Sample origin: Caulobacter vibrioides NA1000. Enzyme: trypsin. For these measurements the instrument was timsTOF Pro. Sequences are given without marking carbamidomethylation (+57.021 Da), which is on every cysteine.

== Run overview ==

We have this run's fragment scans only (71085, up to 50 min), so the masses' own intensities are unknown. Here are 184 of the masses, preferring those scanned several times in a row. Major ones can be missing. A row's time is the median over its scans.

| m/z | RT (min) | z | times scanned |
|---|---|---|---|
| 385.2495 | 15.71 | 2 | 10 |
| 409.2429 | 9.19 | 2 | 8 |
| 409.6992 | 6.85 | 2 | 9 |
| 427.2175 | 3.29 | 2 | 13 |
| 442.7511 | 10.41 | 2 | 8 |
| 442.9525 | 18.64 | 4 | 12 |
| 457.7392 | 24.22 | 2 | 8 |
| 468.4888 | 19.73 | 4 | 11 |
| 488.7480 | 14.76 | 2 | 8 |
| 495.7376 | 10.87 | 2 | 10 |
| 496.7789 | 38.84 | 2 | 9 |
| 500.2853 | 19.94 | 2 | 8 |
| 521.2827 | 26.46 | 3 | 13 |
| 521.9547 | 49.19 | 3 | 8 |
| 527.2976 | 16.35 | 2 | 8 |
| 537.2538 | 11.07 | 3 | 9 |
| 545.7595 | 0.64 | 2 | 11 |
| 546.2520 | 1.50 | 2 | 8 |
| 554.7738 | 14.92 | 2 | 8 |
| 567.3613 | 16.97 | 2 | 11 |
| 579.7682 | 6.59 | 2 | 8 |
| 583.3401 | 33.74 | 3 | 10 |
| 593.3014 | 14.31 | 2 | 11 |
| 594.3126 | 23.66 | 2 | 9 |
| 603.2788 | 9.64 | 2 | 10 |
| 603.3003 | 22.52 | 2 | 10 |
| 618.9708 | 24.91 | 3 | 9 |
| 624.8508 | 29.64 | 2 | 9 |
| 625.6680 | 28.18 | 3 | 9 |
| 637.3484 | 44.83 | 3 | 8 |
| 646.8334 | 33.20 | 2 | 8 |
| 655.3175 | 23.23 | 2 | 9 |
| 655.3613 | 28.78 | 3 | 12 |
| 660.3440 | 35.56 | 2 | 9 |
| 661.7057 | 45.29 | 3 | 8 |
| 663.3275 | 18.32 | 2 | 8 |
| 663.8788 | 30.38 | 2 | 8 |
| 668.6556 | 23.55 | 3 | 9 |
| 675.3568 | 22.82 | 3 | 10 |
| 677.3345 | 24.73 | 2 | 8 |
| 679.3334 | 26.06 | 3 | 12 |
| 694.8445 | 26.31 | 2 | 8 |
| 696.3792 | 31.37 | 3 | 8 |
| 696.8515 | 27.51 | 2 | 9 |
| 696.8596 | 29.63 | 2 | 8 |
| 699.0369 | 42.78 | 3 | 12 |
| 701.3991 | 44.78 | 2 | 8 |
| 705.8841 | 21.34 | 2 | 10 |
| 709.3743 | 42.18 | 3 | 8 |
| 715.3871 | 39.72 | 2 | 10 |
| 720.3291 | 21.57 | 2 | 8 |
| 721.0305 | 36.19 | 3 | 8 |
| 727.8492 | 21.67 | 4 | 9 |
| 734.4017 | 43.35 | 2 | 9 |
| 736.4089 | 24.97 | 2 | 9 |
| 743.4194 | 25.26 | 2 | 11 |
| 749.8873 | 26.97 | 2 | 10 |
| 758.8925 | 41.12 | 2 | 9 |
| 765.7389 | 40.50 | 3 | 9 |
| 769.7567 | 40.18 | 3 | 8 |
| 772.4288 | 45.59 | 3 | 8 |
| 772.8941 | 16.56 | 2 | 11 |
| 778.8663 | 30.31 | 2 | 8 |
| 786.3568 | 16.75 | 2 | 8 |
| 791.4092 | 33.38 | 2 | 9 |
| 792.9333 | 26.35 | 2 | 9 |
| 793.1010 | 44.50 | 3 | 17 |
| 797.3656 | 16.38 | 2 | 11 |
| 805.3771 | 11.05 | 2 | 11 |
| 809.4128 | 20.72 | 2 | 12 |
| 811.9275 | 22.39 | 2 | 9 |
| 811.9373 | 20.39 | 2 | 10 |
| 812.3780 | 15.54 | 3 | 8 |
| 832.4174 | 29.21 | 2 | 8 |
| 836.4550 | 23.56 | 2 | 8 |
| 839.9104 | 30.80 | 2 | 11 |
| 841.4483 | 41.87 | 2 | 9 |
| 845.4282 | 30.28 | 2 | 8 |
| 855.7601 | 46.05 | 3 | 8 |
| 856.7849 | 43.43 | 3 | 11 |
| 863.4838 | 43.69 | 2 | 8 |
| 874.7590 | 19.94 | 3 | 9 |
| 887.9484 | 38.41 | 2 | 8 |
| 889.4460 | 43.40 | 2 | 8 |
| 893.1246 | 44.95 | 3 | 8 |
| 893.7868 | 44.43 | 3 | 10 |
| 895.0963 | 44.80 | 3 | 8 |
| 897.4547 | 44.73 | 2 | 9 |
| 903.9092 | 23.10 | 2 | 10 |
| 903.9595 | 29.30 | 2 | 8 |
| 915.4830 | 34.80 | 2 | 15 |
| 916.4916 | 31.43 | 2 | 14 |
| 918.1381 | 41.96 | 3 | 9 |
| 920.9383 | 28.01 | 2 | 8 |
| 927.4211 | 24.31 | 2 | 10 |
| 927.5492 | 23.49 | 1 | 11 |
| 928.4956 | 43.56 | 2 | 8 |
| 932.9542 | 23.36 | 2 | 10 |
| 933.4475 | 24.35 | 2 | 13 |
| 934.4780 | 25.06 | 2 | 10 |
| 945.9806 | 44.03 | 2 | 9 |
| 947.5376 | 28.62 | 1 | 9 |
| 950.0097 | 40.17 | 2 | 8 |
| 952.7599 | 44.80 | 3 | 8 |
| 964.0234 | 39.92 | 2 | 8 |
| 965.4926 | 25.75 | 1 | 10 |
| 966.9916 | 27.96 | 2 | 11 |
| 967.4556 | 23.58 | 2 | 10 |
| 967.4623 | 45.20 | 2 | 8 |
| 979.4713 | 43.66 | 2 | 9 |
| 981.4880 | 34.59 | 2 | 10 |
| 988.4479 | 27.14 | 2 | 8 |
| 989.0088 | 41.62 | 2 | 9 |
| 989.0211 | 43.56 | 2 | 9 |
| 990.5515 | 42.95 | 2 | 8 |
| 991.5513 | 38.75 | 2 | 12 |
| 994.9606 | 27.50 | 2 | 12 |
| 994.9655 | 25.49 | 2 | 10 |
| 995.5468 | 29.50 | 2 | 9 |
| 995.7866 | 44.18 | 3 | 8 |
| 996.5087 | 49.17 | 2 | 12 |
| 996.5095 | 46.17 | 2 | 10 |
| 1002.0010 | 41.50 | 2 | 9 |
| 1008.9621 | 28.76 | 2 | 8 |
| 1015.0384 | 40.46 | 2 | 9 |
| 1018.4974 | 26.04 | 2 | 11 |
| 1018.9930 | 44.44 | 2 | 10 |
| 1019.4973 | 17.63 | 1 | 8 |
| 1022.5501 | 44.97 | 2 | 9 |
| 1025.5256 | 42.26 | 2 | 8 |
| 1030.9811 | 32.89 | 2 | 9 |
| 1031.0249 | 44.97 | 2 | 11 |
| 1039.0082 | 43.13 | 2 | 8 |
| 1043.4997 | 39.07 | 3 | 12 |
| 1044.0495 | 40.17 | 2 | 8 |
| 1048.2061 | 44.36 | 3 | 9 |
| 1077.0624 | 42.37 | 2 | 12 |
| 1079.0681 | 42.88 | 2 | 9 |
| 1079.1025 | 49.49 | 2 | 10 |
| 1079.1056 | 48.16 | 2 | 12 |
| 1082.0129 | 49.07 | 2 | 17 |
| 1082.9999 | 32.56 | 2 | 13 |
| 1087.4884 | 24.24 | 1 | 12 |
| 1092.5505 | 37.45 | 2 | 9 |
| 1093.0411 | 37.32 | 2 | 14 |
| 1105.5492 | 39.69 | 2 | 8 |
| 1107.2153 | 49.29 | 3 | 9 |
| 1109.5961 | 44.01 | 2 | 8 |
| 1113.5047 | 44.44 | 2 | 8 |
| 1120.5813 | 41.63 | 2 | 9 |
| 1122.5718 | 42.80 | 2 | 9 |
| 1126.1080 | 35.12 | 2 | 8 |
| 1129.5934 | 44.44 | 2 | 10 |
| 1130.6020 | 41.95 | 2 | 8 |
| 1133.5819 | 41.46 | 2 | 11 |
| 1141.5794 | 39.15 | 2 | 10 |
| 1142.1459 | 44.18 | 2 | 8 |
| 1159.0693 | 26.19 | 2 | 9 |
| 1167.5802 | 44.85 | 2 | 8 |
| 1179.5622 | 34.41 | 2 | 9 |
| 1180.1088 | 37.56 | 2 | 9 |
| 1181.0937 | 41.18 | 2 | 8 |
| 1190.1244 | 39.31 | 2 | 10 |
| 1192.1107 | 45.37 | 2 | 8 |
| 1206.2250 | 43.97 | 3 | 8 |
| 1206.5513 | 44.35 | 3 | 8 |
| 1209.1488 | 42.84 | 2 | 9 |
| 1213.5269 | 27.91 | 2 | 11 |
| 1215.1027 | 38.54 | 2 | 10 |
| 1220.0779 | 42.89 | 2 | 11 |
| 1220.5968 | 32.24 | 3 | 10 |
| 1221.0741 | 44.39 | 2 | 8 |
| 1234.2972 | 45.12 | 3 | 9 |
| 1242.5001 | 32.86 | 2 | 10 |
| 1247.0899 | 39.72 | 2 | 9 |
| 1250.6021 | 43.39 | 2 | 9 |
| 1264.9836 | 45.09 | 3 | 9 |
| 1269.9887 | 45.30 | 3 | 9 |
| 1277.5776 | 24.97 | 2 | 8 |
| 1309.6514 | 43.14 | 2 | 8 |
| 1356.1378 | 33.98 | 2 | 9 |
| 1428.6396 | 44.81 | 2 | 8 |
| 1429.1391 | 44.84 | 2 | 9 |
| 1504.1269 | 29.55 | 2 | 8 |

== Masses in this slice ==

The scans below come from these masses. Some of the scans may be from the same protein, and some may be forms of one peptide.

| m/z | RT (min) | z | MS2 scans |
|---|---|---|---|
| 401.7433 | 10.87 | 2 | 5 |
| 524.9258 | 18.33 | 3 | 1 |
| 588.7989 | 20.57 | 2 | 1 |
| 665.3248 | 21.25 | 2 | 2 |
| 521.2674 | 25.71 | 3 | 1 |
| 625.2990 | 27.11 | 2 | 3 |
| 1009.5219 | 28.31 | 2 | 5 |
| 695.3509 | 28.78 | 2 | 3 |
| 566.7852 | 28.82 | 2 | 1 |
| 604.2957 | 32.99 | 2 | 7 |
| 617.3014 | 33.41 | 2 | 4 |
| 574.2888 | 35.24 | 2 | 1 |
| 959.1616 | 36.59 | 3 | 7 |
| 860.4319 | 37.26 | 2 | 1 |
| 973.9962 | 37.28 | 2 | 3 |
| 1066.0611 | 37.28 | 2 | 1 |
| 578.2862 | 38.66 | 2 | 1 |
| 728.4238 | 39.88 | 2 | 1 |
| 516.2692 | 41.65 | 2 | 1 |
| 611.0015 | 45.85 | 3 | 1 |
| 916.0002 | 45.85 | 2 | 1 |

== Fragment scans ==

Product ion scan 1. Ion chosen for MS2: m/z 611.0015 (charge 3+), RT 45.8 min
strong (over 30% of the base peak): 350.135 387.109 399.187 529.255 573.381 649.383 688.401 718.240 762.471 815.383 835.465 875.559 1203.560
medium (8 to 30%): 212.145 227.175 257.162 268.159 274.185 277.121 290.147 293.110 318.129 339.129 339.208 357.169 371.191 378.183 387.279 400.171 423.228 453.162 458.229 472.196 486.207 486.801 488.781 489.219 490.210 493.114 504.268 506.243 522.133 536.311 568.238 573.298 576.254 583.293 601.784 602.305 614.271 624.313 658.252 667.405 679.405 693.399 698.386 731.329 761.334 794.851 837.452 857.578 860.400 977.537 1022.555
Top hit: MEVQLEEPLILLFEK
Estimated confidence: very likely
Protein: Chaperonin GroEL (groEL, B8H163)
Peak assignments: y3 423.228, y8++ 486.801, y4 536.311, b5-H2O 583.293, y5 649.383, y6 762.471, y7 875.559

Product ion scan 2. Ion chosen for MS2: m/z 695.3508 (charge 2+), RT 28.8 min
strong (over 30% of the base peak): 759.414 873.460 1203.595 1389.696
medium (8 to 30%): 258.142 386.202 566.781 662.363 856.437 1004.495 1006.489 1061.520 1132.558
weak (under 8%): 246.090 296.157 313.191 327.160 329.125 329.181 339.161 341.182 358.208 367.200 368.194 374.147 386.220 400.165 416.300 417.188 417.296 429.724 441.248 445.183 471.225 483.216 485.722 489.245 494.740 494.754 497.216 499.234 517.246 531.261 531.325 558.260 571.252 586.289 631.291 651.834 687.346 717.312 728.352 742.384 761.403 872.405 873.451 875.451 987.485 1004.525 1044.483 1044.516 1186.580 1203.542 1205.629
Top hit: SVAAGMNPMDLKR
Estimated confidence: near certain
Protein: Chaperonin GroEL (groEL, B8H163)
Peak assignments: internal-MN 246.090, b3 258.142, b4 329.181, a5 358.208, b5-H2O 368.194, internal-AGMN 374.147, b5 386.202, internal-GMNP 400.165, y3 416.300, a6 489.245, b6-H2O 499.234, b6 517.246, y9++ 531.261, y4 531.325, y10++ 566.781, b7 631.291, y12++ 651.834, y5 662.363, y6-NH3 742.384, y6 759.414, y7-NH3 856.437, y7 873.460, y8-NH3 987.485, y8 1004.495, y9-NH3 1044.483, y9 1061.520, y10 1132.558, y11-NH3 1186.580, y11 1203.595, precursor 1389.696

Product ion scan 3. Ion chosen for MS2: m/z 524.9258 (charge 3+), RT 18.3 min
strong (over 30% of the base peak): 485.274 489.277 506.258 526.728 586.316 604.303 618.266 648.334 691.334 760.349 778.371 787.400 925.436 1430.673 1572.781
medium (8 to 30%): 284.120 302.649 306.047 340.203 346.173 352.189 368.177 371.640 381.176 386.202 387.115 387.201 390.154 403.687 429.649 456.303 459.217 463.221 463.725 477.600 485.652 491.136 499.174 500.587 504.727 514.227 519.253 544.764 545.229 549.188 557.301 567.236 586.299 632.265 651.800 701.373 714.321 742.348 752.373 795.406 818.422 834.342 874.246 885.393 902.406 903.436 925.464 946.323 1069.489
Top hit: AAKDVYFSSDARDK
Estimated confidence: near certain
Protein: Chaperonin GroEL (groEL, B8H163)
Peak assignments: y6++ 346.173, y7-NH3++ 381.176, b4 386.202, y8++ 463.221, y8++ 13C 463.725, b5 485.274, y4 489.277, internal-KDVY 506.258, precursor-NH3+++ 519.253, y5-H2O 586.299, y5 604.303, b6 648.334, y11++ 651.800, y6 691.334, y13-H2O++ 742.348, y7-H2O 760.349, y7 778.371, b7 795.406, y8 925.436, y12 1430.673

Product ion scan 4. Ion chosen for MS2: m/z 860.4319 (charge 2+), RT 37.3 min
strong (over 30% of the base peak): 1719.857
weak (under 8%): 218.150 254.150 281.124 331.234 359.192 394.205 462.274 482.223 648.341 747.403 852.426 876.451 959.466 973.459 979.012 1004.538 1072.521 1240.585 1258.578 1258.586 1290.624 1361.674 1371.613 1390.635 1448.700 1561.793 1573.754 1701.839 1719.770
Top hit: GTISANGDKEVGEMIAK
Estimated confidence: near certain
Protein: Chaperonin GroEL (groEL, B8H163)
Peak assignments: y2 218.150, b3-H2O 254.150, y3 331.234, b4 359.192, y4 462.274, y6 648.341, y7 747.403, y8 876.451, b10 973.459, y9 1004.538, b11 1072.521, b13-H2O 1240.585, b13 1258.586, y12 1290.624, y13 1361.674, b14-H2O 1371.613, y14 1448.700, y15 1561.793, b16 1573.754, precursor 1719.857

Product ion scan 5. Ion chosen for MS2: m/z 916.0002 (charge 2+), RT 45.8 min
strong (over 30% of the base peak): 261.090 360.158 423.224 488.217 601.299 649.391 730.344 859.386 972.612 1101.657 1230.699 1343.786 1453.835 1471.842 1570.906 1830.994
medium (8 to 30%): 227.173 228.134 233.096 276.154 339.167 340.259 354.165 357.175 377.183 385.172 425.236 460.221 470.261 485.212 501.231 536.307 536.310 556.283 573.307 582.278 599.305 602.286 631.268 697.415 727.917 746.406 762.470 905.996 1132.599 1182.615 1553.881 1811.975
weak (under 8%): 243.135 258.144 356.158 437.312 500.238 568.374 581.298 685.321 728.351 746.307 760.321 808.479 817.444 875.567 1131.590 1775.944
The same neutral mass as scan 1, at another charge and at about the same time. Recurring here: that scan's y3, y4, y5, y6 and y7.
Top hit: MEVQLEEPLILLFEK
Estimated confidence: near certain
Protein: Chaperonin GroEL (groEL, B8H163)
Peak assignments: internal-LI 227.173, internal-VQ 228.134, a2 233.096, internal-LE 243.135, y2-H2O 258.144, b2 261.090, y2 276.154, internal-EVQ-H2O 339.167, internal-LIL 340.259, internal-EVQ 357.175, b3 360.158, y3 423.224, internal-PLIL 437.312, a4 460.221, internal-EVQL 470.261, b4 488.217, internal-QLEE 500.238, y4 536.307, a5 573.307, b5 601.299, y5 649.391, y12-NH3++ 727.917, b6 730.344, y6 762.470, b7 859.386, y7 875.567, y8 972.612, y9 1101.657, b10 1182.615, y10 1230.699, y11 1343.786, y12-H2O 1453.835, y12 1471.842, y13-NH3 1553.881, y13 1570.906, precursor 1830.994

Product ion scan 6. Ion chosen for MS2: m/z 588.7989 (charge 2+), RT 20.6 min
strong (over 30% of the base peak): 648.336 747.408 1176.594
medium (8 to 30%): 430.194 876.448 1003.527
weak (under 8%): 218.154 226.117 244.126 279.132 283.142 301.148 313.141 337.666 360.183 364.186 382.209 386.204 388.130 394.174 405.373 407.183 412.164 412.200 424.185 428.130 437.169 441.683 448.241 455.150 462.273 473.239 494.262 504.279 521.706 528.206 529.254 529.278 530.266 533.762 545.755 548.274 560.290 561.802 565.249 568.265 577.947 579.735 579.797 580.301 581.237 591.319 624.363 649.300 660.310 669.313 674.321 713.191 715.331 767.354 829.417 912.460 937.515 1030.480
Against scan 4, the neutral mass is about 543.27 Da lighter. Recurring here: scan 4's y2, y4, y6, y7 and y8. Moved by the same mass: scan 4's b10 to 430.194 (b4 here), b11 to 529.254 (b5 here), b13 to 715.331 (b7 here), b16 to 1030.480 (b10 here).
Top hit: GDKEVGEMIAK
Estimated confidence: near certain
Protein: Chaperonin GroEL (groEL, B8H163)
Peak assignments: y2 218.154, b3-H2O 283.142, b3 301.148, b4 430.194, y4 462.273, y9-NH3++ 494.262, b5 529.254, y10++ 560.290, b6-H2O 568.265, precursor-H2O++ 579.797, precursor-H2O++ 13C 580.301, y5 591.319, y6 648.336, b7 715.331, y7 747.408, y8 876.448, b10 1030.480, precursor 1176.594

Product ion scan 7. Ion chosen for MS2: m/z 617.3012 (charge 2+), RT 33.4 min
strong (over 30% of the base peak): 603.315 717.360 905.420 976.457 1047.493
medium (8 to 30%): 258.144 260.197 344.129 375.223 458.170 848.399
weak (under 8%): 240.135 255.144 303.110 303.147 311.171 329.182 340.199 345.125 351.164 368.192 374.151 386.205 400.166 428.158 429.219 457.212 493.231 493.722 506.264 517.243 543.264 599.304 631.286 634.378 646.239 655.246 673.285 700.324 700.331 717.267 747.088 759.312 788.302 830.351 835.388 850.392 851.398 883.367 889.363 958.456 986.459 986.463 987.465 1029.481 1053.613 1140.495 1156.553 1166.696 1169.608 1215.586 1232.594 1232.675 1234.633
Relative to scan 2, the neutral mass is about 156.10 Da lighter. Recurring here: that scan's b3, b4, b5, b6 and b7. Moved by the same mass: scan 2's y3 to 260.197 (y2 here), y4 to 375.223 (y3 here), y5 to 506.264 (y4 here), y6 to 603.315 (y5 here), y7 to 717.360 (y6 here).
Top hit: SVAAGMNPMDLK
Estimated confidence: near certain
Protein: Chaperonin GroEL (groEL, B8H163)
Peak assignments: b3-H2O 240.135, b3 258.144, y2 260.197, internal-GMN 303.110, b4-H2O 311.171, b4 329.182, internal-PMD 344.129, b5-H2O 368.192, internal-AGMN 374.151, y3 375.223, b5 386.205, internal-GMNP 400.166, internal-PMDL 457.212, internal-NPMD 458.170, y4 506.264, b6 517.243, y5 603.315, b7 631.286, y6-NH3 700.331, y6 717.360, y7 848.399, y8 905.420, y9-H2O 958.456, y9 976.457, y10-H2O 1029.481, y10 1047.493

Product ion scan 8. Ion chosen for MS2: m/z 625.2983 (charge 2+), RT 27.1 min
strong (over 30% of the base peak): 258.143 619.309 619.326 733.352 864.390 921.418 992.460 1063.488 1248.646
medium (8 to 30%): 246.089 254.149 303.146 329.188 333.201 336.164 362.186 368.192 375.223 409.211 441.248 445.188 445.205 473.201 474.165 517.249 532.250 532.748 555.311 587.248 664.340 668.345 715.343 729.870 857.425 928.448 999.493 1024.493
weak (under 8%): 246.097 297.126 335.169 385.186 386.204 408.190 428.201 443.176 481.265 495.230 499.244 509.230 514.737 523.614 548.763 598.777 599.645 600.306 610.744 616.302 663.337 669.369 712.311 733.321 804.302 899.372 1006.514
Against scan 7, the neutral mass is about 15.99 Da heavier. Recurring here: scan 7's b3, b4, b5, b6 and y3. Shifted by that mass: that scan's y5 to 619.309, y6 to 733.352, y7 to 864.390, y8 to 921.418, y9 to 992.460.
Top hit: SVAAGMNPM(ox)DLK
Estimated confidence: near certain
Protein: Chaperonin GroEL (groEL, B8H163)
Peak assignments: internal-MN 246.089, b3 258.143, b4 329.188, b5-H2O 368.192, y3 375.223, b5 386.204, internal-NPM(ox)D 474.165, b6 517.249, y10++ 532.250, y10++ 13C 532.748, y5-CH4SO 555.311, precursor-H2O++ 616.302, y5 619.309, y6-H2O 715.343, y6 733.352, y7 864.390, y8 921.418, y9 992.460, y10-CH4SO 999.493, y10 1063.488

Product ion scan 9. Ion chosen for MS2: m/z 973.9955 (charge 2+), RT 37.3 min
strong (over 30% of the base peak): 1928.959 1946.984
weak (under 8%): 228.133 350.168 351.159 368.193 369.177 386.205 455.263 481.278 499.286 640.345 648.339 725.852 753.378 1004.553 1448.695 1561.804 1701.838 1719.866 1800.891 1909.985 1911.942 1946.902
Against scan 4, this peptide measures about 227.13 Da heavier. The peaks in common include scan 4's y6, y9, y14 and y15. Shifted by that mass: that scan's b16 to 1800.891 (b18 here).
Top hit: QVGTISANGDKEVGEMIAK
Estimated confidence: very likely
Protein: Chaperonin GroEL (groEL, B8H163)
Peak assignments: b2 228.133, b4-H2O 368.193, b4-NH3 369.177, b4 386.205, b5-H2O 481.278, b5 499.286, y6 648.339, b8-H2O 753.378, y9 1004.553, y14 1448.695, y15 1561.804, y17-H2O 1701.838, y17 1719.866, b18 1800.891, precursor 1946.984

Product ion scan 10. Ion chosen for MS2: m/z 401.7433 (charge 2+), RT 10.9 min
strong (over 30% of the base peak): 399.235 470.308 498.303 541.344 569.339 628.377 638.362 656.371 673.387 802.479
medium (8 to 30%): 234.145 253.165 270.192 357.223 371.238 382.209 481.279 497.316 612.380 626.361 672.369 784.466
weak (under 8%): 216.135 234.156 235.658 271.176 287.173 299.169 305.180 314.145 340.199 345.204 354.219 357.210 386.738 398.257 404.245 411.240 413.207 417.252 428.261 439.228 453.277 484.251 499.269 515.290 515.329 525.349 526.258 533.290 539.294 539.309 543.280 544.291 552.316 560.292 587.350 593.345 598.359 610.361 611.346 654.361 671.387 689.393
Top hit: IREVASK
Estimated confidence: near certain
Protein: Chaperonin GroEL (groEL, B8H163)
Peak assignments: y2-H2O 216.135, y2 234.145, b2-NH3 253.165, b2 270.192, y3-H2O 287.173, y3 305.180, y6++ 345.204, a3 371.238, b3-NH3 382.209, b3 399.235, y4 404.245, a4 470.308, b4-NH3 481.279, b4 498.303, y5 533.290, a5 541.344, b5-NH3 552.316, b5 569.339, a6 628.377, b6-H2O 638.362, b6 656.371, y6-H2O 671.387, y6-NH3 672.369, y6 689.393, precursor 802.479

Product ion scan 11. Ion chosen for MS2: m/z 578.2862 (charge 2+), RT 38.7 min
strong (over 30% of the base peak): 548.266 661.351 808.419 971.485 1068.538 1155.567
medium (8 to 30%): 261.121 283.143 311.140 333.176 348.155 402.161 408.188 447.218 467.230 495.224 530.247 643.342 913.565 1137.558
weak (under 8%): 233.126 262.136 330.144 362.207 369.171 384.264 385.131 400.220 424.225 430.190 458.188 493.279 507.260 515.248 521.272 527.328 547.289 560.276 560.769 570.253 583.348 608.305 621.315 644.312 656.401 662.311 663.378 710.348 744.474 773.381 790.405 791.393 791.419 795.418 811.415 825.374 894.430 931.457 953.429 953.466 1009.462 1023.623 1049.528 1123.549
Top hit: SPYFITNADK
Estimated confidence: near certain
Protein: Chaperonin GroEL (groEL, B8H163)
Peak assignments: internal-PY-CO 233.126, internal-PY 261.121, y2 262.136, internal-YF-CO 283.143, internal-YF 311.140, b3-H2O 330.144, y3 333.176, b3 348.155, internal-FIT 362.207, internal-ITNA 400.220, internal-TNAD 402.161, internal-PYF 408.188, internal-YFI 424.225, y4-NH3 430.190, y4 447.218, a4 467.230, b4 495.224, internal-PYFI 521.272, y5 548.266, b5 608.305, y6-H2O 643.342, y6 661.351, y7-H2O 790.405, y7-NH3 791.393, y7 808.419, b8 894.430, y8-H2O 953.466, y8 971.485, b9 1009.462, y9 1068.538, precursor 1155.567

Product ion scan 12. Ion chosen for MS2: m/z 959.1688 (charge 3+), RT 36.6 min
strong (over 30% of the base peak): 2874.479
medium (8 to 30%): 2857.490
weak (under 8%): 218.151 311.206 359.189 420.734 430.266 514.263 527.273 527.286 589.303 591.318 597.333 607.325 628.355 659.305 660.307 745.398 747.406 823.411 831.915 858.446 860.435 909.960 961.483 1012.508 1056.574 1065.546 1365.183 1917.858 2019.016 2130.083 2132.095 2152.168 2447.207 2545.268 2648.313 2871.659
Top hit: KVTTNAEIAQVGTISANGDKEVGEMIAK picked at isotope +1
Estimated confidence: likely
Close rivals: KVTTNAEIAQ(deam)VGTISANGDKEVGEMIAK, long shot
A deamidated peptide is hard to tell from a heavier isotope of the unmodified one.
Protein: Chaperonin GroEL (groEL, B8H163)
Peak assignments (first sequence): y2 218.151, b3-H2O 311.206, b8-NH3++ 420.734, b4 430.266, b5-NH3 527.286, y5 591.318, b6-H2O 597.333, y7 747.406, y16-NH3++ 823.411, y16++ 831.915, y8-H2O 858.446, y17++ 860.435, y18++ 909.960, b10 1056.574, y27-NH3++ 1365.183, precursor 2874.479

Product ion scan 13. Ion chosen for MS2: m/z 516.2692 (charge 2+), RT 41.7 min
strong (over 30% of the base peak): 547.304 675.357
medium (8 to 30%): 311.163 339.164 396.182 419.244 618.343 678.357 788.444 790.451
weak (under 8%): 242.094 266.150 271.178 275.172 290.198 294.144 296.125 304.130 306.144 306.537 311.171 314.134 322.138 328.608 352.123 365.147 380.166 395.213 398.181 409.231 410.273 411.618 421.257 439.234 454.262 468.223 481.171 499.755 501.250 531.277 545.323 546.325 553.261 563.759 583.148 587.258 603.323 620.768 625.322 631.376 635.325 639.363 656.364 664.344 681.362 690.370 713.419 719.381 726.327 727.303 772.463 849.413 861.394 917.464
Top hit: ENLGAQMIR
Estimated confidence: near certain
Protein: Chaperonin GroEL (groEL, B8H163)
Peak assignments: y2-NH3 271.178, b3-H2O 339.164, b4-H2O 396.182, y3 419.244, y4 547.304, y5 618.343, y6 675.357, b7-H2O 726.327, b7-NH3 727.303, y7 788.444

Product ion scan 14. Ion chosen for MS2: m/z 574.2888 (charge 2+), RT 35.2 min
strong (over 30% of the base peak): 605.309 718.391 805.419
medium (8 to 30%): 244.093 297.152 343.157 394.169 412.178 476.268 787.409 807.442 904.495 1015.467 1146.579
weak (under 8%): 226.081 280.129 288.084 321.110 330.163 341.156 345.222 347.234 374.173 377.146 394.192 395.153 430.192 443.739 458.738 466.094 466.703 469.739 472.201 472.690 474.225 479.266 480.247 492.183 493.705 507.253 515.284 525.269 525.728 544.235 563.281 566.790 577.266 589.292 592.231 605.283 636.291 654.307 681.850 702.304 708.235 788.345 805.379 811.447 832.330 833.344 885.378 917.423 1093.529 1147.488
Top hit: ENVSLEMLGR
Estimated confidence: near certain
Protein: Chaperonin GroEL (groEL, B8H163)
Peak assignments: b2-H2O 226.081, b2 244.093, internal-SLE 330.163, b3 343.157, y3 345.222, internal-LEM 374.173, b4-H2O 412.178, b4 430.192, y8-H2O++ 443.739, y4 476.268, b5-H2O 525.269, y5 605.309, b6-H2O 654.307, y6 718.391, y7-H2O 787.409, y7 805.419, y8 904.495

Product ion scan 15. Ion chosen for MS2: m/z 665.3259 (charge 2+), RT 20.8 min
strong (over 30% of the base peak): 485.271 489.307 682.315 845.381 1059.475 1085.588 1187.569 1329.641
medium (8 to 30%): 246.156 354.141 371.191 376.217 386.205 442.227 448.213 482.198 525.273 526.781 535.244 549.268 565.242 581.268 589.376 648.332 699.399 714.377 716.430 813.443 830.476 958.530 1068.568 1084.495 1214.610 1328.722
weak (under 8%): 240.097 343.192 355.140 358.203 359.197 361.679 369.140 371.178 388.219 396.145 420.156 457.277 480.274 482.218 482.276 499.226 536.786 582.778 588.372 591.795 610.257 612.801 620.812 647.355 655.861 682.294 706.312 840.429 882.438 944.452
Compared with scan 3, the neutral mass is about 243.12 Da lighter. The peaks in common include scan 3's b4, b5 and b6. Moved by the same mass: that scan's y4 to 246.156 (y2 here), y6 to 448.213 (y4 here), y7 to 535.244 (y5 here), y8 to 682.315 (y6 here), y12 to 1187.569 (y10 here).
Top hit: AAKDVYFSSDAR
Estimated confidence: near certain
Protein: Chaperonin GroEL (groEL, B8H163)
Peak assignments: y2 246.156, b4 386.205, y4 448.213, a5 457.277, b5 485.271, y5 535.244, y11-H2O++ 620.812, b6 648.332, y6 682.315, y7 845.381, b8 882.438, y8 944.452, y9 1059.475, b10 1084.495, y10 1187.569, precursor 1329.641

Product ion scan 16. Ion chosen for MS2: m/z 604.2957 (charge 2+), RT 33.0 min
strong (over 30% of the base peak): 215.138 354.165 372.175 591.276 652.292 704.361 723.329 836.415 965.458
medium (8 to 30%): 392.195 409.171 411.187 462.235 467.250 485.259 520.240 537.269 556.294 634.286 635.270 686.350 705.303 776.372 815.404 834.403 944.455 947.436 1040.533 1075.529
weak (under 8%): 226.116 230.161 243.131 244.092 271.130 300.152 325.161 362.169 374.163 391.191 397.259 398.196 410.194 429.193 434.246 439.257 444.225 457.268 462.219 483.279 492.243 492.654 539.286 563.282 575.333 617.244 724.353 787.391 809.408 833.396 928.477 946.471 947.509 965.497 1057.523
Top hit: EIELADKFEN
Estimated confidence: near certain
Protein: Chaperonin GroEL (groEL, B8H163)
Peak assignments: a2 215.138, b2 243.131, y2-H2O 244.092, internal-LAD 300.152, b3-H2O 354.165, y6++ 362.169, b3 372.175, y3 409.171, y7-NH3++ 410.194, a4 457.268, internal-ADKF 462.235, b4-H2O 467.250, b4 485.259, y4-NH3 520.240, y4 537.269, b5 556.294, y5-H2O 634.286, y5-NH3 635.270, y5 652.292, y6 723.329, y7 836.415, b8-H2O 928.477, y8-H2O 947.436, y8 965.458, b9-H2O 1057.523, b9 1075.529

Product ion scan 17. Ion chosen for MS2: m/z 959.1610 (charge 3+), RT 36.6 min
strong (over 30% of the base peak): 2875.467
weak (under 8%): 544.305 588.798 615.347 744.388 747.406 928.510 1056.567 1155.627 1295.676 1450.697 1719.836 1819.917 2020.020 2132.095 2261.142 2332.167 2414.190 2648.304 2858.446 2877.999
Top hit: KVTTNAEIAQVGTISAN(deam)GDKEVGEMIAK
Estimated confidence: very likely
Protein: Chaperonin GroEL (groEL, B8H163)
Peak assignments: b5 544.305, y11++ 588.798, b6 615.347, b7 744.388, y7 747.406, b9 928.510, b10 1056.567, b11 1155.627, b13-H2O 1295.676, y18 1819.917, y21 2132.095, y22 2261.142, y23 2332.167, b24 2414.190, y26 2648.304, precursor 2875.467

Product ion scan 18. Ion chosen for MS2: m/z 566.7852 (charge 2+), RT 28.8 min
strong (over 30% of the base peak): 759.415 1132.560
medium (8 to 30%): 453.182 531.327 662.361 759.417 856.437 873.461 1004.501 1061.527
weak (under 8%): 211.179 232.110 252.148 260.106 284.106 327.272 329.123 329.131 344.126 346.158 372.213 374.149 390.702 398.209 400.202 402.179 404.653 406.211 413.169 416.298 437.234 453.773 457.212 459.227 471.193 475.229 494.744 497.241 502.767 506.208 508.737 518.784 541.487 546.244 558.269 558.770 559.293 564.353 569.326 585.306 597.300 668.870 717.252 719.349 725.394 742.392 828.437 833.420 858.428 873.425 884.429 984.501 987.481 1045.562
Compared with scan 2, the neutral mass is about 257.13 Da lighter. Recurring here: that scan's y3, y4, y5, y6, y7, y8 and y9.
Top hit: AGMNPMDLKR
Estimated confidence: near certain
Protein: Chaperonin GroEL (groEL, B8H163)
Peak assignments: a3 232.110, b3 260.106, internal-PMD 344.126, b4 374.149, y3 416.298, y7++ 437.234, internal-PMDL 457.212, y4 531.327, precursor-NH3++ 558.269, precursor-NH3++ 13C 558.770, internal-PMDLK 585.306, y5 662.361, y6-NH3 742.392, y6 759.417, y7-NH3 856.437, y7 873.461, y8-NH3 987.481, y8 1004.501, y9 1061.527, precursor 1132.560

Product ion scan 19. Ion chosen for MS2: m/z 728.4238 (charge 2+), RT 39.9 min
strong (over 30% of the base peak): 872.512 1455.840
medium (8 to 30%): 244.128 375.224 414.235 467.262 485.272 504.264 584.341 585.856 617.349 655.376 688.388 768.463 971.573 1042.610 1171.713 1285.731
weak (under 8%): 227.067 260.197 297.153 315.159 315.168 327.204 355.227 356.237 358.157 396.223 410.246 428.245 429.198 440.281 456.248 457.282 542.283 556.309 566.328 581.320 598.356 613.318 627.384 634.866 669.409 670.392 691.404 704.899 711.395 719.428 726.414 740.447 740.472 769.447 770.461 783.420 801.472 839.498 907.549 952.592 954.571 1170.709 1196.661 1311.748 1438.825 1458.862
Top hit: GIDKAVAIAIEDIK
Estimated confidence: near certain
Protein: Chaperonin GroEL (groEL, B8H163)
Peak assignments: internal-DK 244.128, y2 260.197, internal-DKA 315.168, y3 375.224, b4-H2O 396.223, b4 414.235, y8-NH3++ 428.245, internal-AIED 429.198, b5-H2O 467.262, b5 485.272, y4 504.264, b6-H2O 566.328, b6 584.341, y11++ 585.856, y5 617.349, a7 627.384, y12-NH3++ 634.866, b7 655.376, y6 688.388, y13-NH3++ 691.404, precursor-H2O++ 719.428, b8 768.463, y7 801.472, b9 839.498, y8 872.512, b10 952.592, y9 971.573, y10 1042.610, y11 1170.709, b12 1196.661, y12 1285.731, precursor 1455.840

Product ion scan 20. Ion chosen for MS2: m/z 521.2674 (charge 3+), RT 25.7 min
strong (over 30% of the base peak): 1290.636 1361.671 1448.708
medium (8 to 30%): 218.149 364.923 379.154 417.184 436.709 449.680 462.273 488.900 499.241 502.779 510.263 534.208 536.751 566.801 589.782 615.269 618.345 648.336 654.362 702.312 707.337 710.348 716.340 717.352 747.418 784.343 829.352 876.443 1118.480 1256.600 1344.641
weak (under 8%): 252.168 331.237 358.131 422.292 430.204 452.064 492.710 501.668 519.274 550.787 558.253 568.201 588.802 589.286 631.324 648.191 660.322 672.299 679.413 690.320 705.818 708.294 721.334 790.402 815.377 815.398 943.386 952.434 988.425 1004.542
Compared with scan 4, the neutral mass is about 158.07 Da lighter. Recurring here: scan 4's y4, y6, y7, y8, y9, y12, y13 and y14. Shifted by that mass: that scan's b10 to 815.398 (b8 here).
Top hit: ISANGDKEVGEMIAK
Estimated confidence: near certain
Protein: Chaperonin GroEL (groEL, B8H163)
Peak assignments: y2 218.149, y3 331.237, y4 462.273, y9++ 502.779, b6 558.253, y11++ 588.802, y6-NH3 631.324, y6 648.336, y14-NH3++ 716.340, y7 747.418, b8 815.398, y8 876.443, y9 1004.542, y12 1290.636, b13 1344.641, y13 1361.671, y14 1448.708

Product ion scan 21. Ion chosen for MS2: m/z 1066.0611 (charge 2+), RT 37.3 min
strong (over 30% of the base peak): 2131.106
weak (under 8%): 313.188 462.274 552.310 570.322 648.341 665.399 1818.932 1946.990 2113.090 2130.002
Top hit: IAQVGTISANGDKEVGEMIAK
Estimated confidence: very likely
Protein: Chaperonin GroEL (groEL, B8H163)
Peak assignments: b3 313.188, y4 462.274, b6-H2O 552.310, b6 570.322, y6 648.341, b7-H2O 665.399, y18 1818.932, y19 1946.990, precursor 2131.106

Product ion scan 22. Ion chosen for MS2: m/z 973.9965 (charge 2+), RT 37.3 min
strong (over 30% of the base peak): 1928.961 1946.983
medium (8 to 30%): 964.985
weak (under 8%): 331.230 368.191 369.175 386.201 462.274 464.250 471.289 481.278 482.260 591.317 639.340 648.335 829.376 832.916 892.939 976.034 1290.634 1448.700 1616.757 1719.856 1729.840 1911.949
Same precursor as scan 9 and at about the same time. Recurring here: that scan's b4, y6, y14 and y17.
Top hit: QVGTISANGDKEVGEMIAK
Estimated confidence: near certain
Protein: Chaperonin GroEL (groEL, B8H163)
Peak assignments: y3 331.230, b4-H2O 368.191, b4-NH3 369.175, b4 386.201, y4 462.274, b5-H2O 481.278, b5-NH3 482.260, y5 591.317, b7-H2O 639.340, y6 648.335, precursor-H2O++ 964.985, y12 1290.634, y14 1448.700, b16 1616.757, y17 1719.856, b17 1729.840, precursor 1946.983

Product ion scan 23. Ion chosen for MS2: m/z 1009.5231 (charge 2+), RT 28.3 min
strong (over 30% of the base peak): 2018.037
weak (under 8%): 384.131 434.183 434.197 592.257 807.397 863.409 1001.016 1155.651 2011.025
Top hit: KVTTNAEIAQVGTISAN(deam)GDK
Estimated confidence: toss-up
Protein: Chaperonin GroEL (groEL, B8H163), if the peptide is right
Peak assignments: y4 434.183, y6 592.257, y9 863.409, precursor-NH3++ 1001.016, b11 1155.651, precursor 2018.037

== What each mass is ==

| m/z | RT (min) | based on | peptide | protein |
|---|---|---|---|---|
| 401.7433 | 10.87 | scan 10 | IREVASK | groEL |
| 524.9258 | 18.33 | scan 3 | AAKDVYFSSDARDK | groEL |
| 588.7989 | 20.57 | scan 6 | GDKEVGEMIAK | groEL |
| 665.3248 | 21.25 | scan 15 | AAKDVYFSSDAR | groEL |
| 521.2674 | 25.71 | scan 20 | ISANGDKEVGEMIAK | groEL |
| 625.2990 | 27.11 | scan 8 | SVAAGMNPM(ox)DLK | groEL |
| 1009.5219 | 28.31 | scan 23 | KVTTNAEIAQVGTISAN(deam)GDK (uncertain) | groEL, if the peptide is right |
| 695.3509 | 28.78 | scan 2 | SVAAGMNPMDLKR | groEL |
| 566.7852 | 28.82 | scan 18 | AGMNPMDLKR | groEL |
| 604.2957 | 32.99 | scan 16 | EIELADKFEN | groEL |
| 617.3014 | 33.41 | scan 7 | SVAAGMNPMDLK | groEL |
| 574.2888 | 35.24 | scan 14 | ENVSLEMLGR | groEL |
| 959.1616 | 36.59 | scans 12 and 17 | KVTTNAEIAQVGTISAN(deam)GDKEVGEMIAK | groEL |
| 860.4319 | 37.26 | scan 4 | GTISANGDKEVGEMIAK | groEL |
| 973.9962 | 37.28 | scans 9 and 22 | QVGTISANGDKEVGEMIAK | groEL |
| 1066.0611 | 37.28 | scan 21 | IAQVGTISANGDKEVGEMIAK | groEL |
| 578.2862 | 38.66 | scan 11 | SPYFITNADK | groEL |
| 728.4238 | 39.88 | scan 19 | GIDKAVAIAIEDIK | groEL |
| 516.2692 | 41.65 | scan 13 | ENLGAQMIR | groEL |
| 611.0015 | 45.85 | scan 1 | MEVQLEEPLILLFEK | groEL |
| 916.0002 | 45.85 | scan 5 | MEVQLEEPLILLFEK | groEL |

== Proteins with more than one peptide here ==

- Scans 1, 2, 3, 4, 5, 6, 7, 8, 9, 10, 11, 12, 13, 14, 15, 16, 17, 18, 19, 20, 21 and 22: 18 peptides of Chaperonin GroEL (groEL, B8H163). These scans cover residues 2-15, 59-80, 106-132, 137-164, 201-225 and 310-319 of its 547 residues. Scan 23 may belong here too.